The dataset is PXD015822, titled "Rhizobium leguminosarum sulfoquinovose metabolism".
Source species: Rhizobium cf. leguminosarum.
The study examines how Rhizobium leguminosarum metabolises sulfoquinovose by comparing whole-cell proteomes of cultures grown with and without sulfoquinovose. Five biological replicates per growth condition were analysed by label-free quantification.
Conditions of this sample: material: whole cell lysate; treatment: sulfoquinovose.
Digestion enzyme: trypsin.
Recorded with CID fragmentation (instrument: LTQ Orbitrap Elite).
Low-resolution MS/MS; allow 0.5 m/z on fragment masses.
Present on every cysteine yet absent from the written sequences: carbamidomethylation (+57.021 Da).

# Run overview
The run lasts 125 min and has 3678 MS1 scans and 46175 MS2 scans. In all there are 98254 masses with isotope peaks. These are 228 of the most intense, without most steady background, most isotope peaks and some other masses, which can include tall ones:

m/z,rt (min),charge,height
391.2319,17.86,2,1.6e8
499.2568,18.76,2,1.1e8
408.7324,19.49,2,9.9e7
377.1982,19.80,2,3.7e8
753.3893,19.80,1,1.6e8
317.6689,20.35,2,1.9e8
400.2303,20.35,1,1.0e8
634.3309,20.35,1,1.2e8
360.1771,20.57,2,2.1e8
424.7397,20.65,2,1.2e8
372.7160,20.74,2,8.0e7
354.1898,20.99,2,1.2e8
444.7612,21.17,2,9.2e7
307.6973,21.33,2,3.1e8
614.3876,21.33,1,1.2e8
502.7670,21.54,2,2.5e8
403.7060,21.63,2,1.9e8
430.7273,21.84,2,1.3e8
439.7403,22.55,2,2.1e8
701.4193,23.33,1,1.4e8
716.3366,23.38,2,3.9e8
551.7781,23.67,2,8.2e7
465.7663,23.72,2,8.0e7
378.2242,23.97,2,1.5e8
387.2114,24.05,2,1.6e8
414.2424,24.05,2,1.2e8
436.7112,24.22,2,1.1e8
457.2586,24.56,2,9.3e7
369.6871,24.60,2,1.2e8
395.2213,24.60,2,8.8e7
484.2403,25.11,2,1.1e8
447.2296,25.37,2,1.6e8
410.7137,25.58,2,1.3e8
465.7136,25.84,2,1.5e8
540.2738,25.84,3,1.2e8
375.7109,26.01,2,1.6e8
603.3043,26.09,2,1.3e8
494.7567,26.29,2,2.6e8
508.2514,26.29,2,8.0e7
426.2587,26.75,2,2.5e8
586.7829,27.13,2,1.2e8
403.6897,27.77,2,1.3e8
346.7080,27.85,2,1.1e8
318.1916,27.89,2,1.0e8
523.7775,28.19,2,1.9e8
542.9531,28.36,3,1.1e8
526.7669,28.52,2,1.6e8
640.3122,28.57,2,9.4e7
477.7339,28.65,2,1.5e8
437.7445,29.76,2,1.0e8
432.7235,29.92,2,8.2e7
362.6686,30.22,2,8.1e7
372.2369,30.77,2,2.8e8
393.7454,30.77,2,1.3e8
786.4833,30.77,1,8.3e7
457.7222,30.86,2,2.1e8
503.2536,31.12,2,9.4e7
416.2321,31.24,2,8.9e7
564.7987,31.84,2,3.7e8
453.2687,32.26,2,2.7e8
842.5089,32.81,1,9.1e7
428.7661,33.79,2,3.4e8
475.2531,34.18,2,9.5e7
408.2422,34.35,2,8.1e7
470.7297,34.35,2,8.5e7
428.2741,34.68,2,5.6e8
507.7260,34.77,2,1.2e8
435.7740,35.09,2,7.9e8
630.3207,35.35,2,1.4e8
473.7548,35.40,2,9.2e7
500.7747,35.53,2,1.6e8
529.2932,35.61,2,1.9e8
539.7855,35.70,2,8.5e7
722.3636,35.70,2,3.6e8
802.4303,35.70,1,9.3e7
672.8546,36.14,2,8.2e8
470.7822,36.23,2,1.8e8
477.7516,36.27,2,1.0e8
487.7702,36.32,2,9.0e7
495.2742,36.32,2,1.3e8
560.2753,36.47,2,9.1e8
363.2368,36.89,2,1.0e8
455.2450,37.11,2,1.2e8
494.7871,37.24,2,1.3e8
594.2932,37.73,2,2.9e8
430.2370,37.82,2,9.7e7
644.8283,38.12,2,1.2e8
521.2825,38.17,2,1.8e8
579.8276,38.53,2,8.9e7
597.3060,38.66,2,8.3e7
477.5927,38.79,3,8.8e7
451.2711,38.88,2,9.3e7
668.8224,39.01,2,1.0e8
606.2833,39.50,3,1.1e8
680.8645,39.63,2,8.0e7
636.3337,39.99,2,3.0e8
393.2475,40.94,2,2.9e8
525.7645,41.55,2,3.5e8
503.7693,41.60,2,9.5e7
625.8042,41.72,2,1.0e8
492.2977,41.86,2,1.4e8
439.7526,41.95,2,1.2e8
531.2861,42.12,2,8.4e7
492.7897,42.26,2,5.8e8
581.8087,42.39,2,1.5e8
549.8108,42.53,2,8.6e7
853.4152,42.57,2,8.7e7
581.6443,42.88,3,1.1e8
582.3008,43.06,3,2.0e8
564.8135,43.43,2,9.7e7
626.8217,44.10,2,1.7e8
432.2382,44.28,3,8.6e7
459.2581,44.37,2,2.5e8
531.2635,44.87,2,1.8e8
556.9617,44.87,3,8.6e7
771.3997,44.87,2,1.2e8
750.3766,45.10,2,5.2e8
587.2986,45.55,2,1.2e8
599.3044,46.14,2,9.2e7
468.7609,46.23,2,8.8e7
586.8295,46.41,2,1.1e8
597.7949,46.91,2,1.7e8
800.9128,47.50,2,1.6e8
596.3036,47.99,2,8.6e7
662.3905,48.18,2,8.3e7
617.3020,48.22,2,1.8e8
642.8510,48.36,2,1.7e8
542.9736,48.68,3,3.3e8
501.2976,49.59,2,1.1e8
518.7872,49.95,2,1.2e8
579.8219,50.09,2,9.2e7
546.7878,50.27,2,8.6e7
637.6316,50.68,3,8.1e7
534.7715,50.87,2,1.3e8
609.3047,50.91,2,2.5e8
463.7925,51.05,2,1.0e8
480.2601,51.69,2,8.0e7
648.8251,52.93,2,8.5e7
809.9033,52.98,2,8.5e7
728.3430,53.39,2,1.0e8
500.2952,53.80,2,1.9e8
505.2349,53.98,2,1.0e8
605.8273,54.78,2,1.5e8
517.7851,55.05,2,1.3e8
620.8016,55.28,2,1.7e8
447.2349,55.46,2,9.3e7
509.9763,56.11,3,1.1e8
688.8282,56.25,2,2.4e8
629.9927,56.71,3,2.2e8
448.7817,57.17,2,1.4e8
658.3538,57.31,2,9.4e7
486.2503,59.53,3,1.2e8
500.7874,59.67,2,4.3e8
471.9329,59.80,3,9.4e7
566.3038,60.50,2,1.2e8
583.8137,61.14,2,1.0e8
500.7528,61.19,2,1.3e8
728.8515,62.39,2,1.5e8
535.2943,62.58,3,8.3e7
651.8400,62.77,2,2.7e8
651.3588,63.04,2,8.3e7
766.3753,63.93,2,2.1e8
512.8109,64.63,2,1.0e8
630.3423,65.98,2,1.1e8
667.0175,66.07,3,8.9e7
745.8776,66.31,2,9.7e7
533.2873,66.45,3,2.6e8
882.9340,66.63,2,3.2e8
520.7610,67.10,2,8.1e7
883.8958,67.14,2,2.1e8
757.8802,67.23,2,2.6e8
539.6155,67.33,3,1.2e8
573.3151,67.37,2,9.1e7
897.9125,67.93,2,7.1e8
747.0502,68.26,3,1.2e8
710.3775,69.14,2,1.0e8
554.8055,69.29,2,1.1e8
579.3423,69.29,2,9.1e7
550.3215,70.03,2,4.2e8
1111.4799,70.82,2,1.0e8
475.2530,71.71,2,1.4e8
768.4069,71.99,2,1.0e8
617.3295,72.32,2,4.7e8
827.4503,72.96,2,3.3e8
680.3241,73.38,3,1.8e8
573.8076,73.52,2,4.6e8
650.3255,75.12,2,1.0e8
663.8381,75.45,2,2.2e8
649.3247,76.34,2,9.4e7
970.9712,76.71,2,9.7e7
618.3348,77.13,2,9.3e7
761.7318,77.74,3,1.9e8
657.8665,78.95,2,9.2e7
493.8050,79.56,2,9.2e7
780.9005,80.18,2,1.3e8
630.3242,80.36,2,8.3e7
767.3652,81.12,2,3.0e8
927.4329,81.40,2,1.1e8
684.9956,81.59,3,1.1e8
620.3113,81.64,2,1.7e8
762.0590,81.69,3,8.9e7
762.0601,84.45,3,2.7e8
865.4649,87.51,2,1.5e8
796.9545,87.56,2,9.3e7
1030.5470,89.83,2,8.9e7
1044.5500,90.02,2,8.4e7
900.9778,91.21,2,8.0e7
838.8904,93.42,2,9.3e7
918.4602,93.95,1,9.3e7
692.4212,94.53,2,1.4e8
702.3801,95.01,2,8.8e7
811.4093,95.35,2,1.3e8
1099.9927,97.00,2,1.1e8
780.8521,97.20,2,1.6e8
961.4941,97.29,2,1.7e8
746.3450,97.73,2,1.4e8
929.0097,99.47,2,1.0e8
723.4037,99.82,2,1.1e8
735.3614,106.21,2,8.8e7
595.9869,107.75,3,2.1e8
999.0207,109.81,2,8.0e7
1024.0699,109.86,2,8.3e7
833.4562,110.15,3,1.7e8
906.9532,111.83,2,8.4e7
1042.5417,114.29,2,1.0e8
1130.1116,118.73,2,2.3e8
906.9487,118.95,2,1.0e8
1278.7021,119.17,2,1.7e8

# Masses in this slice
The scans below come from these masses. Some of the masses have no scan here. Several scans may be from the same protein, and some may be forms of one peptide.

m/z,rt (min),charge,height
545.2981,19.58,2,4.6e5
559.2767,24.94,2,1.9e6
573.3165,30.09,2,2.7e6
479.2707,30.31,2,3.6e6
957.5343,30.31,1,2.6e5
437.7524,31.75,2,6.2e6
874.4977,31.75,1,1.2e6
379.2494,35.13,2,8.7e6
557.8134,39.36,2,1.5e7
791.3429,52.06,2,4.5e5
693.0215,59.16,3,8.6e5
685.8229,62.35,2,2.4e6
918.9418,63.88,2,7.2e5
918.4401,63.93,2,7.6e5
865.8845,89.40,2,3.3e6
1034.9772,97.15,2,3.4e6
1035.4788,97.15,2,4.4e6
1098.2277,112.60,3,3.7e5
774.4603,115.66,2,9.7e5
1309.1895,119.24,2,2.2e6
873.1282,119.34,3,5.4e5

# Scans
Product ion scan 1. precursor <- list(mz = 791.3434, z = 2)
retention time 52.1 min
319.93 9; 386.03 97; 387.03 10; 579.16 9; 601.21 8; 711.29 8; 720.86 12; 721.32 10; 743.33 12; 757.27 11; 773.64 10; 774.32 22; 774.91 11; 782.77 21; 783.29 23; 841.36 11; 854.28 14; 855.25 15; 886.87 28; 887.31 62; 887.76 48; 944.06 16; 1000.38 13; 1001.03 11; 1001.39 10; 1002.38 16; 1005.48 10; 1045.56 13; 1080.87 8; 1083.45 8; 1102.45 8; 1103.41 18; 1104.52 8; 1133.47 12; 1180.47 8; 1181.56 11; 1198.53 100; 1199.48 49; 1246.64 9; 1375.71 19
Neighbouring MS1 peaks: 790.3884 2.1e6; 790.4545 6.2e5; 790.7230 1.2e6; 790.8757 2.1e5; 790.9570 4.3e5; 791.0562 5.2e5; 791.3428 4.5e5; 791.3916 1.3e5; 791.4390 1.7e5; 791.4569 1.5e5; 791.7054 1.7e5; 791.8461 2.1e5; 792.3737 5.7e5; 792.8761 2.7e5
Best candidate: SGTYATFSDDSFAGR
Posterior probability: 80%
Fragment annotation:
* 854.28 = y8
* 1102.45 = y10
* 1045.56 = b10
* 711.29 = b7-NH3

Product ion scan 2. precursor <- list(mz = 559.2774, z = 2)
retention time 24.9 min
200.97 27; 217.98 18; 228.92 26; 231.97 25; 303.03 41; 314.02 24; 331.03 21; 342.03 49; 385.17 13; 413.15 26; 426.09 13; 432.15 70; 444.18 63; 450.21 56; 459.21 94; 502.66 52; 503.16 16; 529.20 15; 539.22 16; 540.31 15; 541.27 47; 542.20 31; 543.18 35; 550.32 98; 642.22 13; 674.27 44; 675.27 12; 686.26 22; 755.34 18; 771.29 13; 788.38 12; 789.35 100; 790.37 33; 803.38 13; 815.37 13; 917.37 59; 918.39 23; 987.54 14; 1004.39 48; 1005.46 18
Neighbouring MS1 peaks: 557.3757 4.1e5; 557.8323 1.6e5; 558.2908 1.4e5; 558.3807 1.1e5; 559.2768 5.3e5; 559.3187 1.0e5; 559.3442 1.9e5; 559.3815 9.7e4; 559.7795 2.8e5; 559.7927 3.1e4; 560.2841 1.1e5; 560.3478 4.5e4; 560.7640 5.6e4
Best candidate: LSQDLEEAGR
Posterior probability: 50%
Could also be: ISQDLEEAGR, probability 50%
I/L variants: identical fragment masses.
Fragment annotation, taking the likeliest candidate:
* 231.97 = y2
* 303.03 = y3
* 432.15 = y4
* 674.27 = y6
* 789.35 = y7
* 917.37 = y8
* 459.21 = y8^2
* 1004.39 = y9
* 502.66 = y9^2
* 200.97 = b2
* 444.18 = b4
* 686.26 = b6
* 815.37 = b7
* 771.29 = y7-H2O
* 426.09 = b4-H2O
* 539.22 = b5-H2O
* 529.20 = a5
* 550.32 = precursor-H2O^2
* 675.27 = y6 M+1
* 790.37 = y7 M+1
* 918.39 = y8 M+1
* 1005.46 = y9 M+1

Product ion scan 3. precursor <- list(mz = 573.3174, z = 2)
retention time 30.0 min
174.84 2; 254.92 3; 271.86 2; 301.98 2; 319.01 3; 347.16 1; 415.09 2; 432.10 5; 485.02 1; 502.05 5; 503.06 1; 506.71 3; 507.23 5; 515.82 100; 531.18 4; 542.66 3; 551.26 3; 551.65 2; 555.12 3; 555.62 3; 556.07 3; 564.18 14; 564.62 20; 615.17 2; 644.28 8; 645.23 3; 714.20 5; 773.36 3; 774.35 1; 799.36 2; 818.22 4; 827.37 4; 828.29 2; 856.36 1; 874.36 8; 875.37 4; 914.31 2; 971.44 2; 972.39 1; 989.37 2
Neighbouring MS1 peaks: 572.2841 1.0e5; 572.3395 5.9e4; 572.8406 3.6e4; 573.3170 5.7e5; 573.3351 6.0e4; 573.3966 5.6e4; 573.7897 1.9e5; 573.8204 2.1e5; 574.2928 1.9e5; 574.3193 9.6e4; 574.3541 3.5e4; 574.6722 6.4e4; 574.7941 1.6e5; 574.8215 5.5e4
Best candidate: DRTELVLSGR
Posterior probability: 99%
Fragment annotation:
* 319.01 = y3
* 432.10 = y4
* 531.18 = y5
* 644.28 = y6
* 773.36 = y7
* 874.36 = y8
* 515.82 = y9^2
* 502.05 = b4
* 615.17 = b5
* 714.20 = b6
* 827.37 = b7
* 971.44 = b9
* 856.36 = y8-H2O
* 506.71 = y9-H2O^2
* 254.92 = b2-NH3
* 485.02 = b4-NH3
* 564.18 = precursor-H2O^2
* 503.06 = b4 M+1
* 645.23 = y6 M+1
* 774.35 = y7 M+1
* 828.29 = b7 M+1
* 875.37 = y8 M+1
* 972.39 = b9 M+1

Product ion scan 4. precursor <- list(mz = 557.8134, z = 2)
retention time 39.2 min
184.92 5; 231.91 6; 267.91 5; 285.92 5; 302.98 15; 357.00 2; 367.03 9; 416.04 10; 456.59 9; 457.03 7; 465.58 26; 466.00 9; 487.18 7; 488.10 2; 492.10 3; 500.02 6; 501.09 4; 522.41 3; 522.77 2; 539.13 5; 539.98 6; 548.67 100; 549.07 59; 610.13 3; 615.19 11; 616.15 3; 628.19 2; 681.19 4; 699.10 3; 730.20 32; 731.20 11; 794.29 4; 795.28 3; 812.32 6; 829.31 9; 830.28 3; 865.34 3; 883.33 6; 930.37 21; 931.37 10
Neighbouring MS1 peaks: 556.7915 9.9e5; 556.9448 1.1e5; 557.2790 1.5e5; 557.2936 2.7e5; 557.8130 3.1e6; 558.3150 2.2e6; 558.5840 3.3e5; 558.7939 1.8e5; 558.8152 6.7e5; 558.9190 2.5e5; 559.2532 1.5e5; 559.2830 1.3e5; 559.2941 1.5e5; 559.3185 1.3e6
Best candidate: IATVDQALAGR
Posterior probability: 99%
Fragment annotation:
* 231.91 = y2
* 302.98 = y3
* 416.04 = y4
* 487.18 = y5
* 615.19 = y6
* 730.20 = y7
* 829.31 = y8
* 930.37 = y9
* 465.58 = y9^2
* 184.92 = b2
* 500.02 = b5
* 628.19 = b6
* 699.10 = b7
* 812.32 = b8
* 883.33 = b9
* 456.59 = y9-H2O^2
* 267.91 = b3-H2O
* 367.03 = b4-H2O
* 610.13 = b6-H2O
* 681.19 = b7-H2O
* 794.29 = b8-H2O
* 865.34 = b9-H2O
* 548.67 = precursor-H2O^2
* 488.10 = y5 M+1
* 616.15 = y6 M+1
* 731.20 = y7 M+1
* 830.28 = y8 M+1
* 931.37 = y9 M+1

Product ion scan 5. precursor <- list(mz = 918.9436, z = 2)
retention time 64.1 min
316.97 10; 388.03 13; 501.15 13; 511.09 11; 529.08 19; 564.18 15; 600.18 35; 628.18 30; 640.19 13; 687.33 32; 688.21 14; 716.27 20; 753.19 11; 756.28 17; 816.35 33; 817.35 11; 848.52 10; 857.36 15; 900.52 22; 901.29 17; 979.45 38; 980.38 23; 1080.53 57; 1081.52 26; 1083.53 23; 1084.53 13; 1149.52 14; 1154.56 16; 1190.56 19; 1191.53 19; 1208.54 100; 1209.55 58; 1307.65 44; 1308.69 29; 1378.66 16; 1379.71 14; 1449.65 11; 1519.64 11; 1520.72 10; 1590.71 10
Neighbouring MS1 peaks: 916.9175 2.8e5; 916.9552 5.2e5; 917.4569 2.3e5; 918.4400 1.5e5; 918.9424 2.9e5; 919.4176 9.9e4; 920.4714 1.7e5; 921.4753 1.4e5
Best candidate: AEADAAVQTYEGELAAAR with an M+1 precursor
Posterior probability: 99%
Fragment annotation:
* 687.33 = y7
* 816.35 = y8
* 979.45 = y9
* 1080.53 = y10
* 1208.54 = y11
* 1307.65 = y12
* 1378.66 = y13
* 1449.65 = y14
* 529.08 = b6
* 628.18 = b7
* 756.28 = b8
* 857.36 = b9
* 1149.52 = b11
* 1519.64 = b15
* 1590.71 = b16
* 1190.56 = y11-H2O
* 1191.53 = y11-NH3
* 511.09 = b6-H2O
* 600.18 = a7
* 501.15 = a6 or y5
* 688.21 = y7 M+1
* 817.35 = y8 M+1
* 980.38 = y9 M+1
* 1081.52 = y10 M+1
* 1209.55 = y11 M+1
* 1308.69 = y12 M+1
* 1379.71 = y13 M+1
* 1520.72 = b15 M+1

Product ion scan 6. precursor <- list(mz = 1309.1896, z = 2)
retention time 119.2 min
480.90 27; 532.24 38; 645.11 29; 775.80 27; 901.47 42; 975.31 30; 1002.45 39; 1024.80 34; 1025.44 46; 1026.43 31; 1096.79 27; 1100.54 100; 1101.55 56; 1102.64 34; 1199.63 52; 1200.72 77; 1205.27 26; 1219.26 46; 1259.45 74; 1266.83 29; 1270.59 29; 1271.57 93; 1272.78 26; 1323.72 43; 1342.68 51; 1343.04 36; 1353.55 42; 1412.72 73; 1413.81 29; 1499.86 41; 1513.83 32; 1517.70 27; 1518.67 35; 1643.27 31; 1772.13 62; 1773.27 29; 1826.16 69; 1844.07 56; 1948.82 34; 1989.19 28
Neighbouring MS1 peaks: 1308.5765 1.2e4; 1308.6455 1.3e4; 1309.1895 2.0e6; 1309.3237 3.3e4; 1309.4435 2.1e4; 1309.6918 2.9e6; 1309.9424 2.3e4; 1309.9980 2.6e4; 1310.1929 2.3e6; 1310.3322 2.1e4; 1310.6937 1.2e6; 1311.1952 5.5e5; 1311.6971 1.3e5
Best candidate: AFADVGTIAEETAAAVVDQLIGGTVAK
Posterior probability: 90%
Fragment annotation:
* 532.24 = y6
* 1100.54 = y11
* 1199.63 = y12
* 1270.59 = y13
* 1412.72 = y15
* 1513.83 = y16
* 975.31 = b10
* 1517.70 = b16
* 1101.55 = y11 M+1
* 1413.81 = y15 M+1

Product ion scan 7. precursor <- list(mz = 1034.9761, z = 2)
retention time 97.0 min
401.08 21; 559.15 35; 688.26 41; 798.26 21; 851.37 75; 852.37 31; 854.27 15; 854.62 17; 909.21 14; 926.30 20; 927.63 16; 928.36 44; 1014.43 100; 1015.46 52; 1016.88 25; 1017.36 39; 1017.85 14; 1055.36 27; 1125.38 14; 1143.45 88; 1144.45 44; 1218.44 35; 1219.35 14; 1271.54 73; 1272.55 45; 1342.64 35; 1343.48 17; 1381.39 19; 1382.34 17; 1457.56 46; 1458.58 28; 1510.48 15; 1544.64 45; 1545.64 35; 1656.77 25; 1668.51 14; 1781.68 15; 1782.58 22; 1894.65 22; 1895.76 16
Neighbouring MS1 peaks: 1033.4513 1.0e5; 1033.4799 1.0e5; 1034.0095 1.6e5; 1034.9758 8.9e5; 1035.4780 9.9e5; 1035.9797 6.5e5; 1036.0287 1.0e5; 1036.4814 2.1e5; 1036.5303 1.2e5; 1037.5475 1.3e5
Best candidate: VDFYSDAQEYYESAILR
Posterior probability: 99%
Fragment annotation:
* 401.08 = y3
* 559.15 = y5
* 688.26 = y6
* 851.37 = y7
* 1014.43 = y8
* 1143.45 = y9
* 1271.54 = y10
* 1342.64 = y11
* 1457.56 = y12
* 1544.64 = y13
* 854.62 = y14^2
* 928.36 = y15^2
* 798.26 = b7
* 926.30 = b8
* 1055.36 = b9
* 1218.44 = b10
* 1381.39 = b11
* 1510.48 = b12
* 1668.51 = b14
* 1781.68 = b15
* 1894.65 = b16
* 1125.38 = y9-H2O
* 909.21 = b8-NH3
* 852.37 = y7 M+1
* 1015.46 = y8 M+1
* 1144.45 = y9 M+1
* 1219.35 = b10 M+1
* 1272.55 = y10 M+1
* 1343.48 = y11 M+1
* 1382.34 = b11 M+1
* 1458.58 = y12 M+1
* 1545.64 = y13 M+1
* 1895.76 = b16 M+1

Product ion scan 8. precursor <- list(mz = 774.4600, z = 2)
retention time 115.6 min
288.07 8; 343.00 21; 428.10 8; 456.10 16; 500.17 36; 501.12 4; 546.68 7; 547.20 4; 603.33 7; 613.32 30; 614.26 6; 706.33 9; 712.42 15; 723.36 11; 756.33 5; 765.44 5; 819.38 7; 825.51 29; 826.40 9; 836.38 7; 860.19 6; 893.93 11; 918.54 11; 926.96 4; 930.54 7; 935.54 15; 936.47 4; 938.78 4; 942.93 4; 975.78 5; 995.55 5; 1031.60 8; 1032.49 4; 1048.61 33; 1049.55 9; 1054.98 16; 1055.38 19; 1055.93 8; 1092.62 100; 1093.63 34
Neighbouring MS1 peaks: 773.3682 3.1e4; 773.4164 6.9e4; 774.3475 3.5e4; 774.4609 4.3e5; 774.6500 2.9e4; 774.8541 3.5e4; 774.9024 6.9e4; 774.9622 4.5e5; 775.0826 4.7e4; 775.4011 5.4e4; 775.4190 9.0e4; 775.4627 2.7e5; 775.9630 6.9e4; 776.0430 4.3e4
Best candidate: DLNLPGILVLPDLR
Posterior probability: 99%
Fragment annotation:
* 288.07 = y2
* 500.17 = y4
* 613.32 = y5
* 712.42 = y6
* 825.51 = y7
* 995.55 = y9
* 1092.62 = y10
* 603.33 = y11^2
* 343.00 = b3
* 456.10 = b4
* 723.36 = b7
* 836.38 = b8
* 935.54 = b9
* 1048.61 = b10
* 706.33 = b7-NH3
* 819.38 = b8-NH3
* 918.54 = b9-NH3
* 1031.60 = b10-NH3
* 428.10 = a4
* 765.44 = precursor-H2O^2
* 501.12 = y4 M+1
* 614.26 = y5 M+1
* 826.40 = y7 M+1
* 936.47 = b9 M+1
* 1032.49 = b10-NH3 M+1
* 1049.55 = b10 M+1
* 1093.63 = y10 M+1

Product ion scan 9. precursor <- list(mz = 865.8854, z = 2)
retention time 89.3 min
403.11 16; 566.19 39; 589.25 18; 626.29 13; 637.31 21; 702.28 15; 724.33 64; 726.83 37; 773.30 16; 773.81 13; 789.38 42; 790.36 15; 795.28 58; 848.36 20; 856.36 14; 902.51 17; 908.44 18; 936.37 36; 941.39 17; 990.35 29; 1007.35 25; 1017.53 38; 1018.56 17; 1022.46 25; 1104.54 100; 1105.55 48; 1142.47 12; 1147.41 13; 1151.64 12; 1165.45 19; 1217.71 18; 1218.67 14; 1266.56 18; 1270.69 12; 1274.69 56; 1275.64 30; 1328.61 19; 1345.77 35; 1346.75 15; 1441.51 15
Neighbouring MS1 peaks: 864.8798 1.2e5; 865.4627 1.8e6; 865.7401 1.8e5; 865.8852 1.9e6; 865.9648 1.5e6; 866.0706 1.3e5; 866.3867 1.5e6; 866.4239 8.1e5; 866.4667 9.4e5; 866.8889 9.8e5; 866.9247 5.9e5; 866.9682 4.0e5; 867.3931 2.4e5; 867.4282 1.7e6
Best candidate: DYWDENLASAYIDR
Posterior probability: 99%
Fragment annotation:
* 403.11 = y3
* 566.19 = y4
* 637.31 = y5
* 724.33 = y6
* 795.28 = y7
* 908.44 = y8
* 1022.46 = y9
* 1151.64 = y10
* 1266.56 = y11
* 726.83 = y12^2
* 936.37 = b7
* 1007.35 = b8
* 1165.45 = b10
* 1328.61 = b11
* 1441.51 = b12
* 990.35 = b8-NH3
* 1147.41 = b10-H2O

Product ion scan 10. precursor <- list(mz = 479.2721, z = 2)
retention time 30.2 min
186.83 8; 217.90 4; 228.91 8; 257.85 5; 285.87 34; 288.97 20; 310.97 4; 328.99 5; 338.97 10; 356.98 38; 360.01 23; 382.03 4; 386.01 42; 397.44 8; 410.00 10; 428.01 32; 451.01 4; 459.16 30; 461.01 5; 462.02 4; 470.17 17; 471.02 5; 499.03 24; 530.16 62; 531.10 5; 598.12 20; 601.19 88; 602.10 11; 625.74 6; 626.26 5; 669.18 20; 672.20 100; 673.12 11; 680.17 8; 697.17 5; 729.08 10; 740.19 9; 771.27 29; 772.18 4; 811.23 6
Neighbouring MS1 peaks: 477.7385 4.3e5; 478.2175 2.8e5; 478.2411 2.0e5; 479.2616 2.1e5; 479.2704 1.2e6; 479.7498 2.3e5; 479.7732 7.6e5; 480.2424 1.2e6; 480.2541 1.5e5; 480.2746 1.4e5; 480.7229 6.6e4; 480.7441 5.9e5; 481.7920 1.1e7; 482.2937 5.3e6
Best candidate: ADVAAAVAAAK
Posterior probability: 99%
Fragment annotation:
* 217.90 = y2
* 288.97 = y3
* 360.01 = y4
* 459.16 = y5
* 530.16 = y6
* 601.19 = y7
* 672.20 = y8
* 771.27 = y9
* 386.01 = y9^2
* 186.83 = b2
* 285.87 = b3
* 356.98 = b4
* 428.01 = b5
* 499.03 = b6
* 598.12 = b7
* 669.18 = b8
* 740.19 = b9
* 811.23 = b10
* 338.97 = b4-H2O
* 410.00 = b5-H2O
* 257.85 = a3
* 328.99 = a4
* 470.17 = precursor-H2O^2
* 531.10 = y6 M+1
* 602.10 = y7 M+1
* 673.12 = y8 M+1
* 772.18 = y9 M+1

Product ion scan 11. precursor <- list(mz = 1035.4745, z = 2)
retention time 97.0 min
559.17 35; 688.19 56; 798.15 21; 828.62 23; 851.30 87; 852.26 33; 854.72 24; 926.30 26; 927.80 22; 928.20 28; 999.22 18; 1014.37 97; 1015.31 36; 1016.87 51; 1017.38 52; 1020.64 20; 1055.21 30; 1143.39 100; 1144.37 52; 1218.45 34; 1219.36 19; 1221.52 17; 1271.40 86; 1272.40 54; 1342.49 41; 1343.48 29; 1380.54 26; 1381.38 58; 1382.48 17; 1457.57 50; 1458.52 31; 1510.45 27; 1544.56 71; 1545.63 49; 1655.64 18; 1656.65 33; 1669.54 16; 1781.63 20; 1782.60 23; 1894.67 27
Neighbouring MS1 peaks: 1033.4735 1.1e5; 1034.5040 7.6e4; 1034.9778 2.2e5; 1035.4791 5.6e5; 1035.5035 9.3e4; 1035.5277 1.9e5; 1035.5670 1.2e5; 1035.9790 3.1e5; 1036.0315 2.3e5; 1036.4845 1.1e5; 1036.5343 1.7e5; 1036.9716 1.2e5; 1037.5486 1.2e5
Best candidate: VDFYSDAQEYYESAILR with an M+1 precursor
Posterior probability: 99%
Fragment annotation:
* 559.17 = y5
* 688.19 = y6
* 851.30 = y7
* 1014.37 = y8
* 1143.39 = y9
* 1271.40 = y10
* 1342.49 = y11
* 1457.57 = y12
* 1544.56 = y13
* 854.72 = y14^2
* 928.20 = y15^2
* 798.15 = b7
* 926.30 = b8
* 1055.21 = b9
* 1218.45 = b10
* 1381.38 = b11
* 1510.45 = b12
* 1781.63 = b15
* 1894.67 = b16
* 852.26 = y7 M+1
* 1015.31 = y8 M+1
* 1144.37 = y9 M+1
* 1219.36 = b10 M+1
* 1272.40 = y10 M+1
* 1343.48 = y11 M+1
* 1382.48 = b11 M+1
* 1458.52 = y12 M+1
* 1545.63 = y13 M+1
* 1782.60 = b15 M+1

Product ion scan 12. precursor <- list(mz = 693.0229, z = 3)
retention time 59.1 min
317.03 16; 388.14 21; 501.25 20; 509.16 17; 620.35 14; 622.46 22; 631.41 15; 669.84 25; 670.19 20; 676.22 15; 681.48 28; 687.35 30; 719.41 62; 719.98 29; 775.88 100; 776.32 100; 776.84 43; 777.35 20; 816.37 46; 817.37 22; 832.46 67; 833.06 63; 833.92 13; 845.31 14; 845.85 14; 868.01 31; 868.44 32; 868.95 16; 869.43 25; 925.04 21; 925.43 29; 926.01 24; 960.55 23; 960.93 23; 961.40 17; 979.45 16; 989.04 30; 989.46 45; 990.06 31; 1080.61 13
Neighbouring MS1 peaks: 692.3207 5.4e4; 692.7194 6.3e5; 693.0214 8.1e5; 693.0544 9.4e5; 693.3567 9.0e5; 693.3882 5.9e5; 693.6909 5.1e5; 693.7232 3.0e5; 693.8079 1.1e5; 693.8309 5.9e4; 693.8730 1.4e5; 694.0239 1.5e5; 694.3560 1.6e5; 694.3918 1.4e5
Best candidate: LKAEADAAVQTYEGELAAAR
Posterior probability: 90%
Fragment annotation:
* 317.03 = y3
* 388.14 = y4
* 501.25 = y5
* 687.35 = y7
* 816.37 = y8
* 979.45 = y9
* 631.41 = b12^2
* 845.31 = b16^2
* 622.46 = b12-H2O^2
* 1080.61 = y10 or b11-H2O
* 817.37 = y8 M+1

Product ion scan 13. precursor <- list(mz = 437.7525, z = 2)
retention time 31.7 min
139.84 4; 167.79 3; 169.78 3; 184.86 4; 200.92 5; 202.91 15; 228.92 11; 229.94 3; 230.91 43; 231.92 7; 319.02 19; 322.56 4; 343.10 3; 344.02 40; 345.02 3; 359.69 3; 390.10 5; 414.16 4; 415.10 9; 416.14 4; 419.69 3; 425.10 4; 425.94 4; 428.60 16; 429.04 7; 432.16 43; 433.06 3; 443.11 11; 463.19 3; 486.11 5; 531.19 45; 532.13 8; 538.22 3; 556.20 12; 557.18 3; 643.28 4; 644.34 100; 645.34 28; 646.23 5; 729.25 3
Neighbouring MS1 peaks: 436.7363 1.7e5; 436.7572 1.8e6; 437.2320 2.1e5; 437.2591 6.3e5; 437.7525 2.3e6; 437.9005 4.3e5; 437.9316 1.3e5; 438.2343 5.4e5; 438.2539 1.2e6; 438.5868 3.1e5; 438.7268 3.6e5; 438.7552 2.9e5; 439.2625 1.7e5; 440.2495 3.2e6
Relative to scan 3, this peptide measures about 271.13 Da lighter. The peaks in common include that scan's y3, y4, y5 and y6. Moved by the same mass: scan 3's b4 to 230.91 (b2 here), b5 to 344.02 (b3 here), b6 to 443.11 (b4 here), b7 to 556.20 (b5 here).
Best candidate: TELVLSGR
Posterior probability: 99%
Fragment annotation:
* 319.02 = y3
* 432.16 = y4
* 531.19 = y5
* 644.34 = y6
* 322.56 = y6^2
* 230.91 = b2
* 344.02 = b3
* 443.11 = b4
* 556.20 = b5
* 643.28 = b6
* 414.16 = y4-H2O
* 425.10 = b4-H2O
* 538.22 = b5-H2O
* 202.91 = a2
* 415.10 = y4-NH3 or a4
* 428.60 = precursor-H2O^2
* 433.06 = y4 M+1
* 532.13 = y5 M+1
* 557.18 = b5 M+1
* 645.34 = y6 M+1

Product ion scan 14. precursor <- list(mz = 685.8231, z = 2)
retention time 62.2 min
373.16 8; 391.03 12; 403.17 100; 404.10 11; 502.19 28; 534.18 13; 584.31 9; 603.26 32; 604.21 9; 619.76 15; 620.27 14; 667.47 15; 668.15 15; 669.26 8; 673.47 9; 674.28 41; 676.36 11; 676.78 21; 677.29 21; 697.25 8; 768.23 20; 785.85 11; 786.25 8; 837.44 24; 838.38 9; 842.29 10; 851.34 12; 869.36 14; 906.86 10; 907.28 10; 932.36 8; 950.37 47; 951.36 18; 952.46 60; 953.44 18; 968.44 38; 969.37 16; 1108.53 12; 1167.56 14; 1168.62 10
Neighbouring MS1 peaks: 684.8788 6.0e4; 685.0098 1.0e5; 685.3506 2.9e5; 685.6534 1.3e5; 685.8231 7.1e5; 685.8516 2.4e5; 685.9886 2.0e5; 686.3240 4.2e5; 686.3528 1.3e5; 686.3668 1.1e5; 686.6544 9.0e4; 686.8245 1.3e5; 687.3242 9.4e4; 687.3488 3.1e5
Best candidate: no reliable match

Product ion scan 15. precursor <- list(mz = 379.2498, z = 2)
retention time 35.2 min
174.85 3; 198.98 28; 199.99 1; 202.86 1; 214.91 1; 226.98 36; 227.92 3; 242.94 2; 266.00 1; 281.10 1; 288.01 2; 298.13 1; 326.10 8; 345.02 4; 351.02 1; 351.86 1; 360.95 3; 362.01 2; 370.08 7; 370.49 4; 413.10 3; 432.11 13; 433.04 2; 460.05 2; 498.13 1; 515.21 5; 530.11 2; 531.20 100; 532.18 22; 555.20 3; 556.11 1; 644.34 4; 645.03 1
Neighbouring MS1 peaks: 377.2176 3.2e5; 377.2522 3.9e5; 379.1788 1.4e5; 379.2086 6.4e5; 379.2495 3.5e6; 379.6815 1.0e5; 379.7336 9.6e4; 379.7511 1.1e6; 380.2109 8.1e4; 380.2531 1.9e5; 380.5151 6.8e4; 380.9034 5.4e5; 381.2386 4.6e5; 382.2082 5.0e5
Best candidate: ILVSGIR
Posterior probability: 65%
Could also be: LLVSGIR, probability 30%
I/L variants: identical fragment masses.
Fragment annotation, taking the likeliest candidate:
* 174.85 = y1
* 288.01 = y2
* 345.02 = y3
* 432.11 = y4
* 531.20 = y5
* 644.34 = y6
* 226.98 = b2
* 326.10 = b3
* 413.10 = b4
* 198.98 = a2
* 555.20 = a6
* 370.08 = precursor-H2O^2
* 433.04 = y4 M+1
* 532.18 = y5 M+1

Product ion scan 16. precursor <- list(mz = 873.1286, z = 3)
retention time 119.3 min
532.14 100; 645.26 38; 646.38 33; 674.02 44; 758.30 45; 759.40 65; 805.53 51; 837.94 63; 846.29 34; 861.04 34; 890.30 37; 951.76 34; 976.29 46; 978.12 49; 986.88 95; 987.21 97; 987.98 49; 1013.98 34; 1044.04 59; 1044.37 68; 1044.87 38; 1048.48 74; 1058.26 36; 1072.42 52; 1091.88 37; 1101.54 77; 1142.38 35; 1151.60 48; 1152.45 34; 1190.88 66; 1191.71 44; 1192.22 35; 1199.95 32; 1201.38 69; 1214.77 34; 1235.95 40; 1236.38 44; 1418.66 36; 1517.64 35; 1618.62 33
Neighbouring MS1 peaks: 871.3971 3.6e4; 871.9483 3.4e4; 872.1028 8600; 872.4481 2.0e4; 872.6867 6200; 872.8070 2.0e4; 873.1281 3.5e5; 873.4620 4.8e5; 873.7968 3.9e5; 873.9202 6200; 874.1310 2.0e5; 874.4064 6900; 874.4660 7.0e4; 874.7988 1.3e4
Best candidate: AFADVGTIAEETAAAVVDQLIGGTVAK
Posterior probability: 90%
Fragment annotation:
* 532.14 = y6
* 645.26 = y7
* 758.30 = y8
* 1199.95 = y25^2
* 846.29 = b9
* 674.02 = b14^2
* 1418.66 = b15
* 1517.64 = b16
* 759.40 = b16^2
* 987.21 = b20^2
* 1072.42 = b22^2
* 1236.38 = b26^2
* 978.12 = b20-H2O^2 or y20^2

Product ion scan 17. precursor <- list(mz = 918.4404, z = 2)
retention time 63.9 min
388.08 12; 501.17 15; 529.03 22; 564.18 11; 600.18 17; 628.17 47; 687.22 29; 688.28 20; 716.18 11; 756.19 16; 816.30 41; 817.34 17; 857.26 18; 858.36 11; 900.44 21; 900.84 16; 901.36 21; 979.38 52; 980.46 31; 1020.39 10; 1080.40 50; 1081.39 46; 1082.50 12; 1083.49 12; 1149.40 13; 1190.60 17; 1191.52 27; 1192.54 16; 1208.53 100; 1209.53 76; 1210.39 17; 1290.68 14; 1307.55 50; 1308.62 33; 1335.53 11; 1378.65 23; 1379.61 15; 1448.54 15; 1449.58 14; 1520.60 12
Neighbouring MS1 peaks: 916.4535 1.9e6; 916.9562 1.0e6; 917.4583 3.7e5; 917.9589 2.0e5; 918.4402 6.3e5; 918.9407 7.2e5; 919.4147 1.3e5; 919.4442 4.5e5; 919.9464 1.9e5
Against scan 12, the neutral mass is about 241.18 Da lighter. Shared peaks include that scan's y4, y5, y7, y8 and y9.
Best candidate: AEADAAVQTYEGELAAAR
Posterior probability: 99%
Fragment annotation:
* 388.08 = y4
* 501.17 = y5
* 687.22 = y7
* 816.30 = y8
* 979.38 = y9
* 1080.40 = y10
* 1208.53 = y11
* 1307.55 = y12
* 1378.65 = y13
* 1449.58 = y14
* 529.03 = b6
* 628.17 = b7
* 756.19 = b8
* 857.26 = b9
* 1020.39 = b10
* 1149.40 = b11
* 1335.53 = b13
* 1448.54 = b14
* 1191.52 = y11-NH3
* 600.18 = a7
* 817.34 = y8 M+1
* 858.36 = b9 M+1
* 980.46 = y9 M+1
* 1192.54 = y11-NH3 M+1
* 1209.53 = y11 M+1
* 1308.62 = y12 M+1
* 1379.61 = y13 M+1

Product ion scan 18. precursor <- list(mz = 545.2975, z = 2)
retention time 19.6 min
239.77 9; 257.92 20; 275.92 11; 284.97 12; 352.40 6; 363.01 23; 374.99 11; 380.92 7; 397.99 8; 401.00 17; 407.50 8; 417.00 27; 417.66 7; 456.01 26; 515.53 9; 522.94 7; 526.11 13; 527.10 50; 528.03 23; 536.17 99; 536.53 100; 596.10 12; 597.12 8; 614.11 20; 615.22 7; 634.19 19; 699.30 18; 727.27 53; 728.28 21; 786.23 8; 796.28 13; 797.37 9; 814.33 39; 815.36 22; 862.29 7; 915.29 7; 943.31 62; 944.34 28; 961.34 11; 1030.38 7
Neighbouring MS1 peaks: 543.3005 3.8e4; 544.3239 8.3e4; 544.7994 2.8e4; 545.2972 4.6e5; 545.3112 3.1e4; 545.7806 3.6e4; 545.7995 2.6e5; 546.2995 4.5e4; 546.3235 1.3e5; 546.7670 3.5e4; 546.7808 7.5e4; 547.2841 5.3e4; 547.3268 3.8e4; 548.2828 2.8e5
Best candidate: RAVEASLSEK
Posterior probability: 50%
Could also be: RAVEASISEK, probability 50%
I/L variants: identical fragment masses.
Fragment annotation, taking the likeliest candidate:
* 275.92 = y2
* 363.01 = y3
* 634.19 = y6
* 862.29 = y8
* 456.01 = b4
* 527.10 = b5
* 614.11 = b6
* 727.27 = b7
* 814.33 = b8
* 407.50 = b8^2
* 943.31 = b9
* 257.92 = y2-H2O
* 596.10 = b6-H2O
* 796.28 = b8-H2O
* 699.30 = a7
* 786.23 = a8
* 536.53 = precursor-H2O^2
* 528.03 = b5 M+1
* 615.22 = b6 M+1
* 728.28 = b7 M+1
* 797.37 = b8-H2O M+1
* 815.36 = b8 M+1
* 944.34 = b9 M+1

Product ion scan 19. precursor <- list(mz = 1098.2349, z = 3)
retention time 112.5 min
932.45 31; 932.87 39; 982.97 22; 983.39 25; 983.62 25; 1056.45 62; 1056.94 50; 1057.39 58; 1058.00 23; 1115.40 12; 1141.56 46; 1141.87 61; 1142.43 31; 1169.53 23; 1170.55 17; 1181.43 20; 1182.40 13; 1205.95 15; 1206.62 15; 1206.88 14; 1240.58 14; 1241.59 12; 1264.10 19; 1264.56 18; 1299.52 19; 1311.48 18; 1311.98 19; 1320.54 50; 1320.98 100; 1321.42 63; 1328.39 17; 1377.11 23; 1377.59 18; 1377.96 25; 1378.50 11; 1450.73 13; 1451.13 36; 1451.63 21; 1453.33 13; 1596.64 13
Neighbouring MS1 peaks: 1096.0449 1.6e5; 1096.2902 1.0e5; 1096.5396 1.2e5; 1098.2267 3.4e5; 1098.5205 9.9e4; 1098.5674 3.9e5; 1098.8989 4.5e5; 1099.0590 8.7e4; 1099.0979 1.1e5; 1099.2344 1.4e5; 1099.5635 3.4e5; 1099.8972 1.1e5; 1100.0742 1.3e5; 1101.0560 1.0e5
Best candidate: unassigned

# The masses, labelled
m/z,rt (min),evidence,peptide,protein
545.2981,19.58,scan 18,RAVEASLSEK (I or L uncertain),atpF2
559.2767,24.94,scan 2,LSQDLEEAGR (I or L uncertain),atpF2
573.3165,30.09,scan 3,DRTELVLSGR,Isochorismatase family protein (A0A4Q8Y0Y2)
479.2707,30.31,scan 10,ADVAAAVAAAK,atpF2
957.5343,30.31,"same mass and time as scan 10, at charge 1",ADVAAAVAAAK,atpF2
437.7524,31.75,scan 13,TELVLSGR,Isochorismatase family protein (A0A4Q8Y0Y2)
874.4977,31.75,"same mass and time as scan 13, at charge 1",TELVLSGR,Isochorismatase family protein (A0A4Q8Y0Y2)
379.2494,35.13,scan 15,ILVSGIR (I or L uncertain),Isochorismatase family protein (A0A4Q8Y0Y2)
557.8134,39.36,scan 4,IATVDQALAGR,Isochorismatase family protein (A0A4Q8Y0Y2)
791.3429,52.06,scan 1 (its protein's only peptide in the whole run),SGTYATFSDDSFAGR (uncertain),"Short-chain dehydrogenase (A0A1L3Z461), if the peptide is right (rests on one peptide)"
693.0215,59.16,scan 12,LKAEADAAVQTYEGELAAAR,atpF2
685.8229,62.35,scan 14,unknown,-
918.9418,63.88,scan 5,AEADAAVQTYEGELAAAR with an M+1 precursor,atpF2
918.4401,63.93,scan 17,AEADAAVQTYEGELAAAR,atpF2
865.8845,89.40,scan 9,DYWDENLASAYIDR,Isochorismatase family protein (A0A4Q8Y0Y2)
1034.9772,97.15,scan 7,VDFYSDAQEYYESAILR,Cupin (A0A1B1CFP9)
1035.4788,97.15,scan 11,VDFYSDAQEYYESAILR with an M+1 precursor,Cupin (A0A1B1CFP9)
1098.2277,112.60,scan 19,unknown,-
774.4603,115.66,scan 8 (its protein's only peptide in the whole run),DLNLPGILVLPDLR,BioF2-like acetyltransferase domain-containing protein (A0AAE2MMM6) (rests on one peptide)
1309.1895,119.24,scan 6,AFADVGTIAEETAAAVVDQLIGGTVAK,a variant or close relative of atpF2
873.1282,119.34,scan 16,AFADVGTIAEETAAAVVDQLIGGTVAK,a variant or close relative of atpF2

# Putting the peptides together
- Scans 2, 5, 6, 10, 12, 16, 17 and 18: 6 peptides of ATP synthase subunit b 2 (atpF2, B5ZS18, Rhizobium leguminosarum) or of its close relatives.
- Scans 3, 4, 9, 13 and 15: 5 peptides of Isochorismatase family protein (ELI03_24715, A0A4Q8Y0Y2, Rhizobium leguminosarum). These scans cover residues 21-34, 107-113, 159-168 and 172-182 of its 188 residues.